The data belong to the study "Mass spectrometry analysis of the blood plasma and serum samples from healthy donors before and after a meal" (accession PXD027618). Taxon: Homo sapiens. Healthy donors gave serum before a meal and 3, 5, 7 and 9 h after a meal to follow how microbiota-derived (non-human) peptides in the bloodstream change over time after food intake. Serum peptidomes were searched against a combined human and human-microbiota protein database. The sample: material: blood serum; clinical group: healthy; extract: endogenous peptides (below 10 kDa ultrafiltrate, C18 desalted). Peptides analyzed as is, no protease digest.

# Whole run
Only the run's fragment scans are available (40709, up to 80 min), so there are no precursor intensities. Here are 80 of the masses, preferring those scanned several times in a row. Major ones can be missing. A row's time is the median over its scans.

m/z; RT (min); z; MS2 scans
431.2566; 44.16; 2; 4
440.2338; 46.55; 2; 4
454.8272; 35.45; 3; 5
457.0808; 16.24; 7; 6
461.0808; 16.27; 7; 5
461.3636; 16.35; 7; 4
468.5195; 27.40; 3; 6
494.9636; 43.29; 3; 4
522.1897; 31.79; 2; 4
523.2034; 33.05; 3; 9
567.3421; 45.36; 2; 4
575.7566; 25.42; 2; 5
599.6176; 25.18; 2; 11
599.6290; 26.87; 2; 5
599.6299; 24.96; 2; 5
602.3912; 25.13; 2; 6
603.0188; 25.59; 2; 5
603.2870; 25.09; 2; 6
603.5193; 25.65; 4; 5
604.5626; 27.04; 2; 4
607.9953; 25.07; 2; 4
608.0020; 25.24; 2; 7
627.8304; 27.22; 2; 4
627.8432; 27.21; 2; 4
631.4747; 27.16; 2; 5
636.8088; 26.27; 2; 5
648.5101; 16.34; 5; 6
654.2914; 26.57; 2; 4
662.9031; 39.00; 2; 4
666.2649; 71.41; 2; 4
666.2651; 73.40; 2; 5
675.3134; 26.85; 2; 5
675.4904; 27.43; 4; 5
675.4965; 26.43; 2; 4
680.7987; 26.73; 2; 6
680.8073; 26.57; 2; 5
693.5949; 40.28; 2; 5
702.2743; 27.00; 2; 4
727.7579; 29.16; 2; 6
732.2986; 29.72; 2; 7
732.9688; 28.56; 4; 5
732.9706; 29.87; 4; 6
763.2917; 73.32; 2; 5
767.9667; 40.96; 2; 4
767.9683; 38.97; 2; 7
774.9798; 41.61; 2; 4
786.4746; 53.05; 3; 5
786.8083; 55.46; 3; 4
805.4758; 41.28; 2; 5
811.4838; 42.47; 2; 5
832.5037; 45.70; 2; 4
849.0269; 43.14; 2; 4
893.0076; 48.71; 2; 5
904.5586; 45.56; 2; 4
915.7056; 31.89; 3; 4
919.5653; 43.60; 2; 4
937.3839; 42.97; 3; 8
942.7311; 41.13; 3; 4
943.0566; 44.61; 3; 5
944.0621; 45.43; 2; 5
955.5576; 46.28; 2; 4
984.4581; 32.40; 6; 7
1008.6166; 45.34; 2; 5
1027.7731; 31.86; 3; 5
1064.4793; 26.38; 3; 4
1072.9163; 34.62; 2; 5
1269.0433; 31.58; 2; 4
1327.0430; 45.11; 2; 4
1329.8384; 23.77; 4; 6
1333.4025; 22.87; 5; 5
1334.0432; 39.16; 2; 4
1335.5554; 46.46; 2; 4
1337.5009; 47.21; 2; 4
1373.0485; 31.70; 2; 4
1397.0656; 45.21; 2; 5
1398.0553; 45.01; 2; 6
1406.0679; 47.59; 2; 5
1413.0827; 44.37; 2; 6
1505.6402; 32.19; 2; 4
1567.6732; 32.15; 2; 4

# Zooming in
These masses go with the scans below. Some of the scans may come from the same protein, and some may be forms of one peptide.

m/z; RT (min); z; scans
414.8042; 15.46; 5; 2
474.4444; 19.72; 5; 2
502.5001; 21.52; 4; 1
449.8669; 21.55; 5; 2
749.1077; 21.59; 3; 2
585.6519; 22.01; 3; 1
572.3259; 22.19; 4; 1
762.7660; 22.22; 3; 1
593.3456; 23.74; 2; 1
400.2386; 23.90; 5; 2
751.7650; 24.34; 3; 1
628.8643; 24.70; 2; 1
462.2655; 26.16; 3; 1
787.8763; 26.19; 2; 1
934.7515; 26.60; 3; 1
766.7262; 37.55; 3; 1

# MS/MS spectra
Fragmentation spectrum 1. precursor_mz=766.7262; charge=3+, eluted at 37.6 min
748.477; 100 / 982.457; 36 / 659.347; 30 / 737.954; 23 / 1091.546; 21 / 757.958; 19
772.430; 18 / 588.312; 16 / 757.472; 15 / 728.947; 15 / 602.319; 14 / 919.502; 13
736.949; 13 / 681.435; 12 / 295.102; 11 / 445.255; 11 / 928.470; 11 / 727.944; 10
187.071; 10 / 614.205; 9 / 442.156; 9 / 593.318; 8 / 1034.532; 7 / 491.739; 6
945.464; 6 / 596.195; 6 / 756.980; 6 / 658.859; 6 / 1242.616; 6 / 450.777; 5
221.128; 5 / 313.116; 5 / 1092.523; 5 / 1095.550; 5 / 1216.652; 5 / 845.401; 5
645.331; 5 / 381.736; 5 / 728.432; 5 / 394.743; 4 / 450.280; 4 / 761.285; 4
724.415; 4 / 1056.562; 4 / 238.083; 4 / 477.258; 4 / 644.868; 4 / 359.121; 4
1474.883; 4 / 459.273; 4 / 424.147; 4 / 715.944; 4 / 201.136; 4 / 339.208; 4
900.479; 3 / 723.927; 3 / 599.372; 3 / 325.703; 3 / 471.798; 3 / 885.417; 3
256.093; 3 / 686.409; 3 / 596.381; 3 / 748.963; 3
Suggested sequence: (pyro)-QIRQQQYKFLPSELRDEH
Confidence in the match: 0.90
Interpreted peaks:
- 982.457: y8+
- 602.319: b9++
- 928.470: b7+
- 593.318: b9-H2O++
- 491.739: y8++
- 658.859: b10++
- 1242.616: y10+
- 1095.550: y9+
- 1056.562: b8+
- 885.417: y7+

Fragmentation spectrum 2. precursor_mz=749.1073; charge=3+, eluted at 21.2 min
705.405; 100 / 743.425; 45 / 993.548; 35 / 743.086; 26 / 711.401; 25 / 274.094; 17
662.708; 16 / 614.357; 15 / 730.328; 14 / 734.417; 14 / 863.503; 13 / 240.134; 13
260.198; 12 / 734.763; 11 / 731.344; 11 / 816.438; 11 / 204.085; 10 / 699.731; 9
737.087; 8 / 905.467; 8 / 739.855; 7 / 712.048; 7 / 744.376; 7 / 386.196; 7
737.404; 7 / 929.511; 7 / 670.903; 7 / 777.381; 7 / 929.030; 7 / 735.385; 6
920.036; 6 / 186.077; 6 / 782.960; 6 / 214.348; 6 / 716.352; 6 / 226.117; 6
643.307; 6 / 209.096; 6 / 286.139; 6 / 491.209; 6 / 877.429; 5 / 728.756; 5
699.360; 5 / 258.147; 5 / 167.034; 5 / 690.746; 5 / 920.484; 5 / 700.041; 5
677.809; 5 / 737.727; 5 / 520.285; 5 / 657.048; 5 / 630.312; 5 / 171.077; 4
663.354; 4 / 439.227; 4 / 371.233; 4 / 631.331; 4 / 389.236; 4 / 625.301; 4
Suggested sequence: TLRKDKTLLRDEKKMEKL
Confidence in the match: 0.90
Interpreted peaks:
- 743.425: parent-NH3+++
- 993.548: b16++
- 743.086: parent-H2O+++
- 614.357: b5+
- 863.503: b14++
- 260.198: y2+
- 929.511: y15-NH3++
- 670.903: b11++
- 929.030: b15++
- 920.036: b15-H2O++
- 520.285: y4+
- 371.233: b3+
- 631.331: y5-NH3+
- 389.236: y3+

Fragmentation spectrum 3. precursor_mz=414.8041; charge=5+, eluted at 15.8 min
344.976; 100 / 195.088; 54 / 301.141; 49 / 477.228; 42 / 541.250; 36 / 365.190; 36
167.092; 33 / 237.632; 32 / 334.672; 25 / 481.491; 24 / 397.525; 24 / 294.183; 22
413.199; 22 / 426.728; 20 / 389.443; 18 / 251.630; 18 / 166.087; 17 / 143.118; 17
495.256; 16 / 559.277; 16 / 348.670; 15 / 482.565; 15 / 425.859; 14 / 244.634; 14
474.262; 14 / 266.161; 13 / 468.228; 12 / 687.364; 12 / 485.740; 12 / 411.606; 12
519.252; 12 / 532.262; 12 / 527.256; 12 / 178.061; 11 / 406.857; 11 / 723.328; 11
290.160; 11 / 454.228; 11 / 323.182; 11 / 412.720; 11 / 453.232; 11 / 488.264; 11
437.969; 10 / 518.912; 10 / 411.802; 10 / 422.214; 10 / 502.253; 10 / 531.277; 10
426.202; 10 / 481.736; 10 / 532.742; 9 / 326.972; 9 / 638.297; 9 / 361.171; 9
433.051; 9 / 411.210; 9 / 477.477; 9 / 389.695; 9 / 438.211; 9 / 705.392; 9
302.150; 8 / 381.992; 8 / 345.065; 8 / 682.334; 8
Suggested sequence: HGLGHGHEQQHGLGHGHKF
Confidence in the match: 0.99
Interpreted peaks:
- 195.088: b2+
- 477.228: b9++
- 541.250: b10++
- 365.190: b4+
- 167.092: a2+
- 294.183: y2+
- 413.199: b8++
- 426.728: y8++
- 251.630: b5++
- 166.087: y1+
- 495.256: y9++
- 559.277: b6+
- 348.670: b7++
- 482.565: b14+++
- 425.859: b12+++
- 244.634: y4++
- 266.161: int(HK)
- 406.857: b11+++
- 290.160: b3-H2O+
- 323.182: int(GHK)
- 488.264: y4+
- 502.253: b5+
- 531.277: a6+
- 532.742: b10-NH3++
- 638.297: b12++
- 361.171: b10+++
- 682.334: y6+

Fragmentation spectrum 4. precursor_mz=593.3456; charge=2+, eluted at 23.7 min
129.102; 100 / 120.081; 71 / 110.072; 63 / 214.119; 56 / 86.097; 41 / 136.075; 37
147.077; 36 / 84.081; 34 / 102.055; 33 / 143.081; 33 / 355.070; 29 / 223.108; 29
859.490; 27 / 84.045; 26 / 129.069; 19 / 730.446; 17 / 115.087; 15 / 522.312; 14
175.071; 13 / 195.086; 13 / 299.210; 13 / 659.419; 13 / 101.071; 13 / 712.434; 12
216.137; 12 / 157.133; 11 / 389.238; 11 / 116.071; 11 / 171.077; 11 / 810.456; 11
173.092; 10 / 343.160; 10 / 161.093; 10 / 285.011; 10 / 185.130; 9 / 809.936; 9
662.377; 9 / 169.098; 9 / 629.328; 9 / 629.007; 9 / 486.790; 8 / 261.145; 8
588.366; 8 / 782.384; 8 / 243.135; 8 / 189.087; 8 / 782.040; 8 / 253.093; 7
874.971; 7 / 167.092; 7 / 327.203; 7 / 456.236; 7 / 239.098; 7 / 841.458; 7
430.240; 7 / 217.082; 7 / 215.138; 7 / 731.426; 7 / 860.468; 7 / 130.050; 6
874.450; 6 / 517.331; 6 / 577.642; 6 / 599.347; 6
Suggested sequence: AAAIEAAAKKLE
Confidence in the match: 0.99
Interpreted peaks:
- 214.119: b3+
- 86.097: immonium L/I
- 84.081: immonium K-NH3
- 102.055: immonium E
- 143.081: b2+
- 859.490: y8+
- 84.045: immonium E-H2O
- 730.446: y7+
- 115.087: a2+
- 522.312: y10++
- 299.210: a4+
- 712.434: y7-H2O+
- 389.238: y3+
- 343.160: int(EAAA)
- 486.790: y9++
- 261.145: y2+
- 588.366: y5+
- 243.135: y2-H2O+
- 327.203: b4+
- 130.050: y1-H2O+
- 517.331: y4+

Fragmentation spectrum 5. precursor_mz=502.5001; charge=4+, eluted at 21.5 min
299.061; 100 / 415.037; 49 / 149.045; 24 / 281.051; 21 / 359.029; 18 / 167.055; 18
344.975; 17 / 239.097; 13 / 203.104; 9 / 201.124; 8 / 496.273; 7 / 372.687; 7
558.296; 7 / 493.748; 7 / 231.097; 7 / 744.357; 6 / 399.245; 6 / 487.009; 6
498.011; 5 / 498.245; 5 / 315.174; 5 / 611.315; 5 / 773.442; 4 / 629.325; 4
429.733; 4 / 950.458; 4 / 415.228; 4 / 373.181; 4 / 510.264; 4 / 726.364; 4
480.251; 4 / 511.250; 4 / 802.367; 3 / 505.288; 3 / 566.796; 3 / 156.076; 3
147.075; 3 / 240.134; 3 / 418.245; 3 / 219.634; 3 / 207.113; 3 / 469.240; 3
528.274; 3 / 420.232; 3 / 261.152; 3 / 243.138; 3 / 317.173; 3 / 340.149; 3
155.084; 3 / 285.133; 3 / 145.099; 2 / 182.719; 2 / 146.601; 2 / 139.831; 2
Suggested sequence: RNKTEDLEATSEHFKTT
Confidence in the match: 0.90
Interpreted peaks:
- 203.104: y2-H2O+
- 496.273: y4+
- 372.687: b6++
- 493.748: b8++
- 744.357: b6+
- 399.245: b3+
- 498.245: parent-NH3++++
- 315.174: b5++
- 611.315: b5-H2O+
- 629.325: b5+
- 950.458: y8+
- 373.181: y6-NH3++
- 726.364: b6-H2O+
- 511.250: y9++
- 317.173: y5++

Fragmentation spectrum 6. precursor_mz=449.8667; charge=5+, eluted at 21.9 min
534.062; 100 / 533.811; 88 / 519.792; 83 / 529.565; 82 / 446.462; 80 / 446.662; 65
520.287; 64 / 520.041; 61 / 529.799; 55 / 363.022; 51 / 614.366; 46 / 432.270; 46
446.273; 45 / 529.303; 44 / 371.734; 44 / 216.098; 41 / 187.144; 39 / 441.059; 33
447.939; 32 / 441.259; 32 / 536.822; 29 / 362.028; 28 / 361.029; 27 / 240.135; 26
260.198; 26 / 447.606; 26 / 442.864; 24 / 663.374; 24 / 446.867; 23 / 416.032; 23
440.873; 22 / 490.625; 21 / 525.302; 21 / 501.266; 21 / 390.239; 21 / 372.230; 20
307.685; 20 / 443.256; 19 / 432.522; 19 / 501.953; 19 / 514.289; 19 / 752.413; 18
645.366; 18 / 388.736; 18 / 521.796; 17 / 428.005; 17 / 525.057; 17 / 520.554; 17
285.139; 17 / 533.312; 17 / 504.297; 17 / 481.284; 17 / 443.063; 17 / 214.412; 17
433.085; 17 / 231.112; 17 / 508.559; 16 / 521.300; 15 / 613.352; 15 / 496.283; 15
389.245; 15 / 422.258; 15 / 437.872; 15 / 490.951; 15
Same neutral mass as scan 2, in a different charge state. The peaks in common include scan 2's b5+, y2+, y3+ and y4+.
Suggested sequence: TLRKDKTLLRDEKKMEKL
Confidence in the match: 0.99
Interpreted peaks:
- 446.462: parent-NH3^5
- 446.662: parent-NH3^5 isotope
- 520.287: y4+
- 614.366: b5+
- 446.273: parent-H2O^5
- 371.734: b6++
- 187.144: a2+
- 447.939: b11+++ isotope
- 260.198: y2+
- 447.606: b11+++
- 446.867: parent-NH3^5 2nd isotope
- 490.625: b12+++
- 501.266: int(DEKK)
- 307.685: b5++
- 501.953: y12+++
- 645.366: y10++
- 388.736: y6++
- 533.312: b13+++
- 389.245: y3+
- 422.258: b7++

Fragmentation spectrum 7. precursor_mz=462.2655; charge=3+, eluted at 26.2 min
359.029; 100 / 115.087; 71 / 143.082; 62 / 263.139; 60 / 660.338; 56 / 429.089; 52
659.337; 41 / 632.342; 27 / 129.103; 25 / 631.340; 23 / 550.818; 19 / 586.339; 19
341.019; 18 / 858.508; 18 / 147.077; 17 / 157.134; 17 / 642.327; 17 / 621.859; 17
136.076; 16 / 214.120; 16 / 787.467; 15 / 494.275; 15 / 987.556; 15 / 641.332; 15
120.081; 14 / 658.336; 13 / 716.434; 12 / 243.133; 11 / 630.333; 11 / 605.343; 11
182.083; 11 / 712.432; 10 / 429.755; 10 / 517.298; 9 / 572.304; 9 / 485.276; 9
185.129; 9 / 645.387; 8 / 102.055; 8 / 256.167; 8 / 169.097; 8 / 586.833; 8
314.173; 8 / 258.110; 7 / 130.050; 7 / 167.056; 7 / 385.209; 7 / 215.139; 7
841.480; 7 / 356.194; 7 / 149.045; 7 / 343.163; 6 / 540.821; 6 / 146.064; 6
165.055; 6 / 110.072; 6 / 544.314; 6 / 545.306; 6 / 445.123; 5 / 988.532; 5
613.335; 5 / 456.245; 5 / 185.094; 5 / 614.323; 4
Relative to scan 4, the neutral mass is about 199.10 Da heavier. Recurring here: scan 4's b2+ and b3+. Moved by the same mass, divided by the ion's charge: that scan's y4+ to 716.434 (y6+ here), y5+ to 787.467 (y7+ here), y9++ to 586.339 (y11++ here), y10++ to 621.859 (y12++ here).
Suggested sequence: AAAAIEAAAKKLEQ
Confidence in the match: 0.99
Interpreted peaks:
- 115.087: a2+
- 143.082: b2+
- 550.818: y10++
- 586.339: y11++
- 858.508: y8+
- 147.077: y1+
- 621.859: y12++
- 214.120: b3+
- 787.467: y7+
- 494.275: y9++
- 987.556: y9+
- 716.434: y6+
- 429.755: y8++
- 517.298: y4+
- 485.276: y9-H2O++
- 645.387: y5+
- 102.055: immonium E
- 256.167: int(AAI)
- 314.173: int(AIE)
- 258.110: y2-H2O+
- 130.050: y1-NH3+
- 385.209: int(AAIE)
- 841.480: y8-NH3+
- 343.163: int(EAAA)
- 613.335: y12-NH3++

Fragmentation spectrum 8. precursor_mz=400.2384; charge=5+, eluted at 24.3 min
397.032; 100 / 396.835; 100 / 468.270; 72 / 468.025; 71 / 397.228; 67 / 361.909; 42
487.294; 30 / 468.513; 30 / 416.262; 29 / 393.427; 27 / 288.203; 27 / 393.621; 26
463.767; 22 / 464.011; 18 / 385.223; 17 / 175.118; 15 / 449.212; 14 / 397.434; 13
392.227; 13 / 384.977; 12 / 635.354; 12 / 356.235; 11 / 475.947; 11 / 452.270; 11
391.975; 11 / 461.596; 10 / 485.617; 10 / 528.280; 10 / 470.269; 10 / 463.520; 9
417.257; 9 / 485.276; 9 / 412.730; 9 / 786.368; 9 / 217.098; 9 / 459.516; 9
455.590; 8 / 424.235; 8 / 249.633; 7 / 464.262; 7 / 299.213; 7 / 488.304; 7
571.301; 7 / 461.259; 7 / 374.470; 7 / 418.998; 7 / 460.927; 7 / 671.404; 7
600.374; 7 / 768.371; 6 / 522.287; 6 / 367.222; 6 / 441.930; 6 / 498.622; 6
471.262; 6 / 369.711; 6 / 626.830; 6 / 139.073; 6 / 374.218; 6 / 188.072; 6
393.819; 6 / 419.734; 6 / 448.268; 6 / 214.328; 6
Suggested sequence: KERELEEARKKLAQIR
Confidence in the match: 0.99
Interpreted peaks:
- 397.032: parent-NH3^5 isotope
- 396.835: parent-NH3^5
- 361.909: y9+++
- 487.294: y4+
- 416.262: y3+
- 288.203: y2+
- 175.118: y1+
- 449.212: b7-NH3++
- 635.354: b10++
- 356.235: y6-NH3++
- 528.280: int(EREL)
- 470.269: y4-NH3+
- 571.301: b9++
- 671.404: y11++
- 600.374: y5+
- 626.830: b10-NH3++

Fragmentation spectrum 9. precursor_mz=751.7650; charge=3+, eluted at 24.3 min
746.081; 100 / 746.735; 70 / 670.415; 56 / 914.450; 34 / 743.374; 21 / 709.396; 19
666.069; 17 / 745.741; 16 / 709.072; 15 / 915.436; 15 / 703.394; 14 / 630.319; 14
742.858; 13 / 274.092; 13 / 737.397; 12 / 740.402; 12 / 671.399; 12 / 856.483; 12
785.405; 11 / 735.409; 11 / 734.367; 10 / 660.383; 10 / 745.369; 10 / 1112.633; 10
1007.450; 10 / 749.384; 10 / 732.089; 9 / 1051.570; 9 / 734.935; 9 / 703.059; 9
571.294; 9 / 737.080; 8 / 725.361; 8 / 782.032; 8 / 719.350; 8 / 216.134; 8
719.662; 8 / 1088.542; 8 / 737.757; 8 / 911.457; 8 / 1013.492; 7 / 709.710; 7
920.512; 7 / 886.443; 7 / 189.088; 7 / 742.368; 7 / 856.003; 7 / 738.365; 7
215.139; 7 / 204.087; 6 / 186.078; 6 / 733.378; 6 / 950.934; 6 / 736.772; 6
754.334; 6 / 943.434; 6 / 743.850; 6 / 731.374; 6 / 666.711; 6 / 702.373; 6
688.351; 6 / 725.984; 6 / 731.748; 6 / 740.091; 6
Suggested sequence: KERELEEARKKLAQIRQQ
Confidence in the match: 0.90
Interpreted peaks:
- 746.081: parent-NH3+++
- 670.415: y11++
- 914.450: b7+
- 745.741: parent-H2O+++
- 856.483: y7+
- 785.405: b6+
- 734.935: y12++
- 571.294: b9++
- 920.512: y15++
- 856.003: y14++

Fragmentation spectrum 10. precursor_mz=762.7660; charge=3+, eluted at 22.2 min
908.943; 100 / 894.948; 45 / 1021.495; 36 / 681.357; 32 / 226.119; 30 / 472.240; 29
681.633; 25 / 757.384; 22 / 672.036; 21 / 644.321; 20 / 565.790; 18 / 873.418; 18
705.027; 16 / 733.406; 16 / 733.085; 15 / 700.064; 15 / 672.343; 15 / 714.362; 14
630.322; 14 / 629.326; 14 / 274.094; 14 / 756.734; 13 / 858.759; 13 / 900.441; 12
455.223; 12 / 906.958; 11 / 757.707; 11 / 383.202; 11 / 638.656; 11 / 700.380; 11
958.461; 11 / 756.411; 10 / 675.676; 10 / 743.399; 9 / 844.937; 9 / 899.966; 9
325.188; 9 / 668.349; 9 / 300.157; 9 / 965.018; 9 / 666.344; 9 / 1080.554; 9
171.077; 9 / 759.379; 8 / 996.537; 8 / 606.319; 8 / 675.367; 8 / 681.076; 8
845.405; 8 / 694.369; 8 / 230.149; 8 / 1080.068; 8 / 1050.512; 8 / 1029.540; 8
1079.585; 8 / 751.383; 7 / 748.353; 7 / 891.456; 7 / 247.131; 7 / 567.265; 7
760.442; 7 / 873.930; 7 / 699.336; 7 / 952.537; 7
Suggested sequence: KTKEGVLYVGSKTKEGVVHGVA
Confidence in the match: 0.90
Interpreted peaks:
- 383.202: y4+
- 965.018: y19++
- 996.537: y10+
- 675.367: y14-H2O++
- 230.149: b2+
- 1079.585: y21++
- 760.442: b14++
- 952.537: b18++

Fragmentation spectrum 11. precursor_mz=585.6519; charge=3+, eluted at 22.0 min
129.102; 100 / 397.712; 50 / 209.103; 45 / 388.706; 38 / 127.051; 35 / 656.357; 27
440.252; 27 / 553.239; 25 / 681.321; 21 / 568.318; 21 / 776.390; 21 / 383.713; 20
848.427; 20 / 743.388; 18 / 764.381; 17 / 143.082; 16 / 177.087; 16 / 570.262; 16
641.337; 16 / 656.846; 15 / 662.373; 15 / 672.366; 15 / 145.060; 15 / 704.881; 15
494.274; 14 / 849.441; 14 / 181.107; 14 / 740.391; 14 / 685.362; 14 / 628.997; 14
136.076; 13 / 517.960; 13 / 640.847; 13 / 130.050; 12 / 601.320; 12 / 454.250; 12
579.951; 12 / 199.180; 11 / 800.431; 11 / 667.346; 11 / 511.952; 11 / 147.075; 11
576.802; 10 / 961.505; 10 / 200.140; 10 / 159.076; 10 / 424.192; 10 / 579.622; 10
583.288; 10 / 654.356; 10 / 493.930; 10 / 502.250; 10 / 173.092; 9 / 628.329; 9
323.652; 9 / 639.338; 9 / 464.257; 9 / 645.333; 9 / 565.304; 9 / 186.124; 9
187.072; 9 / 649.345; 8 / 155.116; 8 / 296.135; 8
Suggested sequence: HASQEKLISSAKQVAAS
Confidence in the match: 0.99
Interpreted peaks:
- 397.712: b7++
- 209.103: b2+
- 388.706: b7-H2O++
- 553.239: b5+
- 681.321: b6+
- 776.390: b7-H2O+
- 177.087: y2+
- 704.881: b13++
- 181.107: a2+
- 640.847: b12++
- 454.250: b8++
- 800.431: y16-H2O++
- 576.802: b11++
- 159.076: y2-H2O+
- 424.192: b4+
- 296.135: b3+

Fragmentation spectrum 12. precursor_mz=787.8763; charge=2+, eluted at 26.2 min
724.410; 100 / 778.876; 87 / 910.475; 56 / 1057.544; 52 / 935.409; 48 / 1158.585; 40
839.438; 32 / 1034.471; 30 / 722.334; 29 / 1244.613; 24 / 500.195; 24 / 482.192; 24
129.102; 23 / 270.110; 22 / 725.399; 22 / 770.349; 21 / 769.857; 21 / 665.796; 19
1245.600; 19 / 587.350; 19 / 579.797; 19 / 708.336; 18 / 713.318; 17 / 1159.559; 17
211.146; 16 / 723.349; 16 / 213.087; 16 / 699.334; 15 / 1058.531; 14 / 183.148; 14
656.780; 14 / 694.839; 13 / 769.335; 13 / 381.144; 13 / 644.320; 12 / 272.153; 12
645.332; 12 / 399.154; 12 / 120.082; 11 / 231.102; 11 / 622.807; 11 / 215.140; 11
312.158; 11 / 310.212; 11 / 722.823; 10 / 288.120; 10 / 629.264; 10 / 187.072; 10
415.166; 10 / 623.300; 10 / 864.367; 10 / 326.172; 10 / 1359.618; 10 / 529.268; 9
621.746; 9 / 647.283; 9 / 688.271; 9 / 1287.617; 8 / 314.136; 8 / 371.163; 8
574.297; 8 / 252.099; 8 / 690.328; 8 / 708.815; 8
Suggested sequence: EGTETFADHREGIL
Confidence in the match: 0.99
Interpreted peaks:
- 724.410: y6+
- 778.876: parent-H2O++
- 910.475: y8+
- 1057.544: y9+
- 1158.585: y10+
- 839.438: y7+
- 722.334: b13++
- 500.195: b5-H2O+
- 270.110: b3-H2O+
- 665.796: b12++
- 587.350: y5+
- 579.797: y10++
- 713.318: b13-H2O++
- 723.349: y13++
- 656.780: b12-H2O++
- 694.839: y12++
- 644.320: y11++
- 399.154: b4-H2O+
- 120.082: immonium F
- 288.120: b3+
- 187.072: b2+
- 529.268: y9++
- 1287.617: y11+

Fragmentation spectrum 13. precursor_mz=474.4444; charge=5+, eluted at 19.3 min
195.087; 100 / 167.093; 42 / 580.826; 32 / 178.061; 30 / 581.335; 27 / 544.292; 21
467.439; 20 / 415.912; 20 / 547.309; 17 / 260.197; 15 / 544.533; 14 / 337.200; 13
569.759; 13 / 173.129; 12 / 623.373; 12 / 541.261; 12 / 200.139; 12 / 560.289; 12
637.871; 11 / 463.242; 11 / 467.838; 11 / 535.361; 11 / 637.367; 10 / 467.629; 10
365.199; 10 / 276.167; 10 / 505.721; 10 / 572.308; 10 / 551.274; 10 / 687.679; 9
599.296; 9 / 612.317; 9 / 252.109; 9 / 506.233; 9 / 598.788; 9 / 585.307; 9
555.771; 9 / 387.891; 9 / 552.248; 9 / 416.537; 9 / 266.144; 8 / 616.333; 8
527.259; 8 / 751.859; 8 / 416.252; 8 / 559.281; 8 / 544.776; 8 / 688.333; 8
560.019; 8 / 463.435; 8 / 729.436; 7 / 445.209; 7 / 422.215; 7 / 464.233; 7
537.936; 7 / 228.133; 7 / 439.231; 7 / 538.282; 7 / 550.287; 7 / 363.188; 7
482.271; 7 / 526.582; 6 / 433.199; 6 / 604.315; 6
Suggested sequence: GHGLGHGHEQQHGLGHGHKFKL
Confidence in the match: 0.99
Interpreted peaks:
- 195.087: b2+
- 167.093: a2+
- 547.309: y10++
- 260.197: y2+
- 337.200: a4+
- 569.759: b11++
- 541.261: b6-H2O+
- 535.361: y4+
- 365.199: b4+
- 252.109: b3+
- 751.859: b15++
- 559.281: b6+
- 729.436: y6+
- 422.215: b5+
- 228.133: int(GLG)

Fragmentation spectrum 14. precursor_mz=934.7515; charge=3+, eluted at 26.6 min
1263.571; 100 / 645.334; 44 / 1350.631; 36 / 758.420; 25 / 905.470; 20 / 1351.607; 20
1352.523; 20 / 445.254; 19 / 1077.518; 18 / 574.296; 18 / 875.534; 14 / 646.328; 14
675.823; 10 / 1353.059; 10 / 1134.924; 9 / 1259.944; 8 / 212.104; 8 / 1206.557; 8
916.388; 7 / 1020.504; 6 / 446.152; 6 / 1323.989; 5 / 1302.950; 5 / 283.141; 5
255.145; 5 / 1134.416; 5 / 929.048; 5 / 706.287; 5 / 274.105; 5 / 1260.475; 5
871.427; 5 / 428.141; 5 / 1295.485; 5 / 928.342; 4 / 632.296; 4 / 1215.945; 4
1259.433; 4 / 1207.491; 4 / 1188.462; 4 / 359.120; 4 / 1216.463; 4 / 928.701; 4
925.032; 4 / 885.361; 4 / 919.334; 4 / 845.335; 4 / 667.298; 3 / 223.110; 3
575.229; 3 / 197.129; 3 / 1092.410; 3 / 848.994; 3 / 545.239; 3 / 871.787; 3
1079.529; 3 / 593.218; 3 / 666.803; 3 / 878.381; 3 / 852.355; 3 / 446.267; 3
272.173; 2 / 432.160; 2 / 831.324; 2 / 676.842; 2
Suggested sequence: no reliable match

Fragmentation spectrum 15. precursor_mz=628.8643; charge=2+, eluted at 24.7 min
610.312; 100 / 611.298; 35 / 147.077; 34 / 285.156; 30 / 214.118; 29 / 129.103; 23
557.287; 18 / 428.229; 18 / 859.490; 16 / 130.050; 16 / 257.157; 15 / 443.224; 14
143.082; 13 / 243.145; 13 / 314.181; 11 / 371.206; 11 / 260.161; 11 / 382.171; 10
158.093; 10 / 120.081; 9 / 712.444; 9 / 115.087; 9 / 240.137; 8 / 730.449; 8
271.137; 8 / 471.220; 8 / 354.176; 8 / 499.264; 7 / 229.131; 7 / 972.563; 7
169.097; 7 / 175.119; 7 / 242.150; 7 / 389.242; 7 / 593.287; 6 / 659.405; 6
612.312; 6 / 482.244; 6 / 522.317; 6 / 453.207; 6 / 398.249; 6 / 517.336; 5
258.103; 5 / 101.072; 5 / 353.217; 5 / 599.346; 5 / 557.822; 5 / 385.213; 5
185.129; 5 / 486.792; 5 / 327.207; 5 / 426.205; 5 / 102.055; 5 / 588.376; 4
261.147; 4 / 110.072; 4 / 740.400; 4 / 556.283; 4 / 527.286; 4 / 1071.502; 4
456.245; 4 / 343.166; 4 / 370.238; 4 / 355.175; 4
Relative to scan 4, this peptide measures about 71.04 Da heavier. Recurring here: scan 4's y2+, y3+, y4+, y5+, y7+, y8+, y9++ and y10++.
Suggested sequence: AAAAIEAAAKKLE
Confidence in the match: 0.99
Interpreted peaks:
- 285.156: b4+
- 214.118: b3+
- 859.490: y8+
- 130.050: y1-H2O+
- 143.082: b2+
- 712.444: y7-H2O+
- 115.087: a2+
- 730.449: y7+
- 972.563: y9+
- 389.242: y3+
- 659.405: y6+
- 522.317: y10++
- 517.336: y4+
- 557.822: y11++
- 385.213: int(AAIE)
- 486.792: y9++
- 327.207: int(AAAI)
- 102.055: immonium E
- 588.376: y5+
- 261.147: y2+
- 740.400: b9+
- 527.286: b6+

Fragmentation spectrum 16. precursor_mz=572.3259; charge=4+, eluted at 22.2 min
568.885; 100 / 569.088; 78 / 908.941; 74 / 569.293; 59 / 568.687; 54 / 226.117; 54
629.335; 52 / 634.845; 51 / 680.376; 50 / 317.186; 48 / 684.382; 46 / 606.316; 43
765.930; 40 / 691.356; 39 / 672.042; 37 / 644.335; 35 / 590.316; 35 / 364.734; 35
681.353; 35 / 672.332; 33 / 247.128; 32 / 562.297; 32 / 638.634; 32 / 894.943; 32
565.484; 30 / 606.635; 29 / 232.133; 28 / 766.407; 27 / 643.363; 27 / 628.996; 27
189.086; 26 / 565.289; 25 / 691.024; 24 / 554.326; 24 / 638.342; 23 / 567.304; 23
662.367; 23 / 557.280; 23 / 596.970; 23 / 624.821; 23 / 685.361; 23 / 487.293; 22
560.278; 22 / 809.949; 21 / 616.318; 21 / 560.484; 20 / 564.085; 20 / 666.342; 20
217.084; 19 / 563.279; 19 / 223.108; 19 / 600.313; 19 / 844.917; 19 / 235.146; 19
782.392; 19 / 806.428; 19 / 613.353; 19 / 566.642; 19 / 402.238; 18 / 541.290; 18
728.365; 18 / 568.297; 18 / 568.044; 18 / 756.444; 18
Suggested sequence: KTKEGVLYVGSKTKEGVVHGVA
Confidence in the match: 0.60
Interpreted peaks:
- 634.845: y13++
- 684.382: y14++
- 765.930: y15++
- 487.293: b4+
- 235.146: b4-H2O++

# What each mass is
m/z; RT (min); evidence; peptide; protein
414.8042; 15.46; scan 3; HGLGHGHEQQHGLGHGHKF; KNG1
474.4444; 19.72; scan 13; GHGLGHGHEQQHGLGHGHKFKL; KNG1
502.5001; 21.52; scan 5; RNKTEDLEATSEHFKTT; VAMP8
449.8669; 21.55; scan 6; TLRKDKTLLRDEKKMEKL; TLN1
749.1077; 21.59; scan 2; TLRKDKTLLRDEKKMEKL; TLN1
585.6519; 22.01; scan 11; HASQEKLISSAKQVAAS; TLN1
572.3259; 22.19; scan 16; KTKEGVLYVGSKTKEGVVHGVA (uncertain); SNCA, if the peptide is right
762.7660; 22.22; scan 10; KTKEGVLYVGSKTKEGVVHGVA; SNCA
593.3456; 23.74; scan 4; AAAIEAAAKKLE; TLN1
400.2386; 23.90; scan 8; KERELEEARKKLAQIR; TLN1 (or a close relative)
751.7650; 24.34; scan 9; KERELEEARKKLAQIRQQ; TLN1 (or a close relative)
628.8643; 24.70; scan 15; AAAAIEAAAKKLE; TLN1
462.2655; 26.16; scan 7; AAAAIEAAAKKLEQ; TLN1
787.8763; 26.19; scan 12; EGTETFADHREGIL; TLN1
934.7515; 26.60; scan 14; unknown; -
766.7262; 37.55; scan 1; (pyro)-QIRQQQYKFLPSELRDEH; TLN1

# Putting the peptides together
- Scans 1, 2, 4, 6, 7, 8, 9, 11, 12 and 15: 9 peptides of Talin-1 (TLN1, Q9Y490). These scans cover residues 144-161, 2007-2020, 2312-2325, 2418-2434 and 2511-2541 of its 2541 residues. 2 of the peptides could also come from a close relative.
- Scans 3 and 13: 2 peptides of Kininogen-1 (KNG1, P01042). These scans cover residues 458-479 of its 644 residues.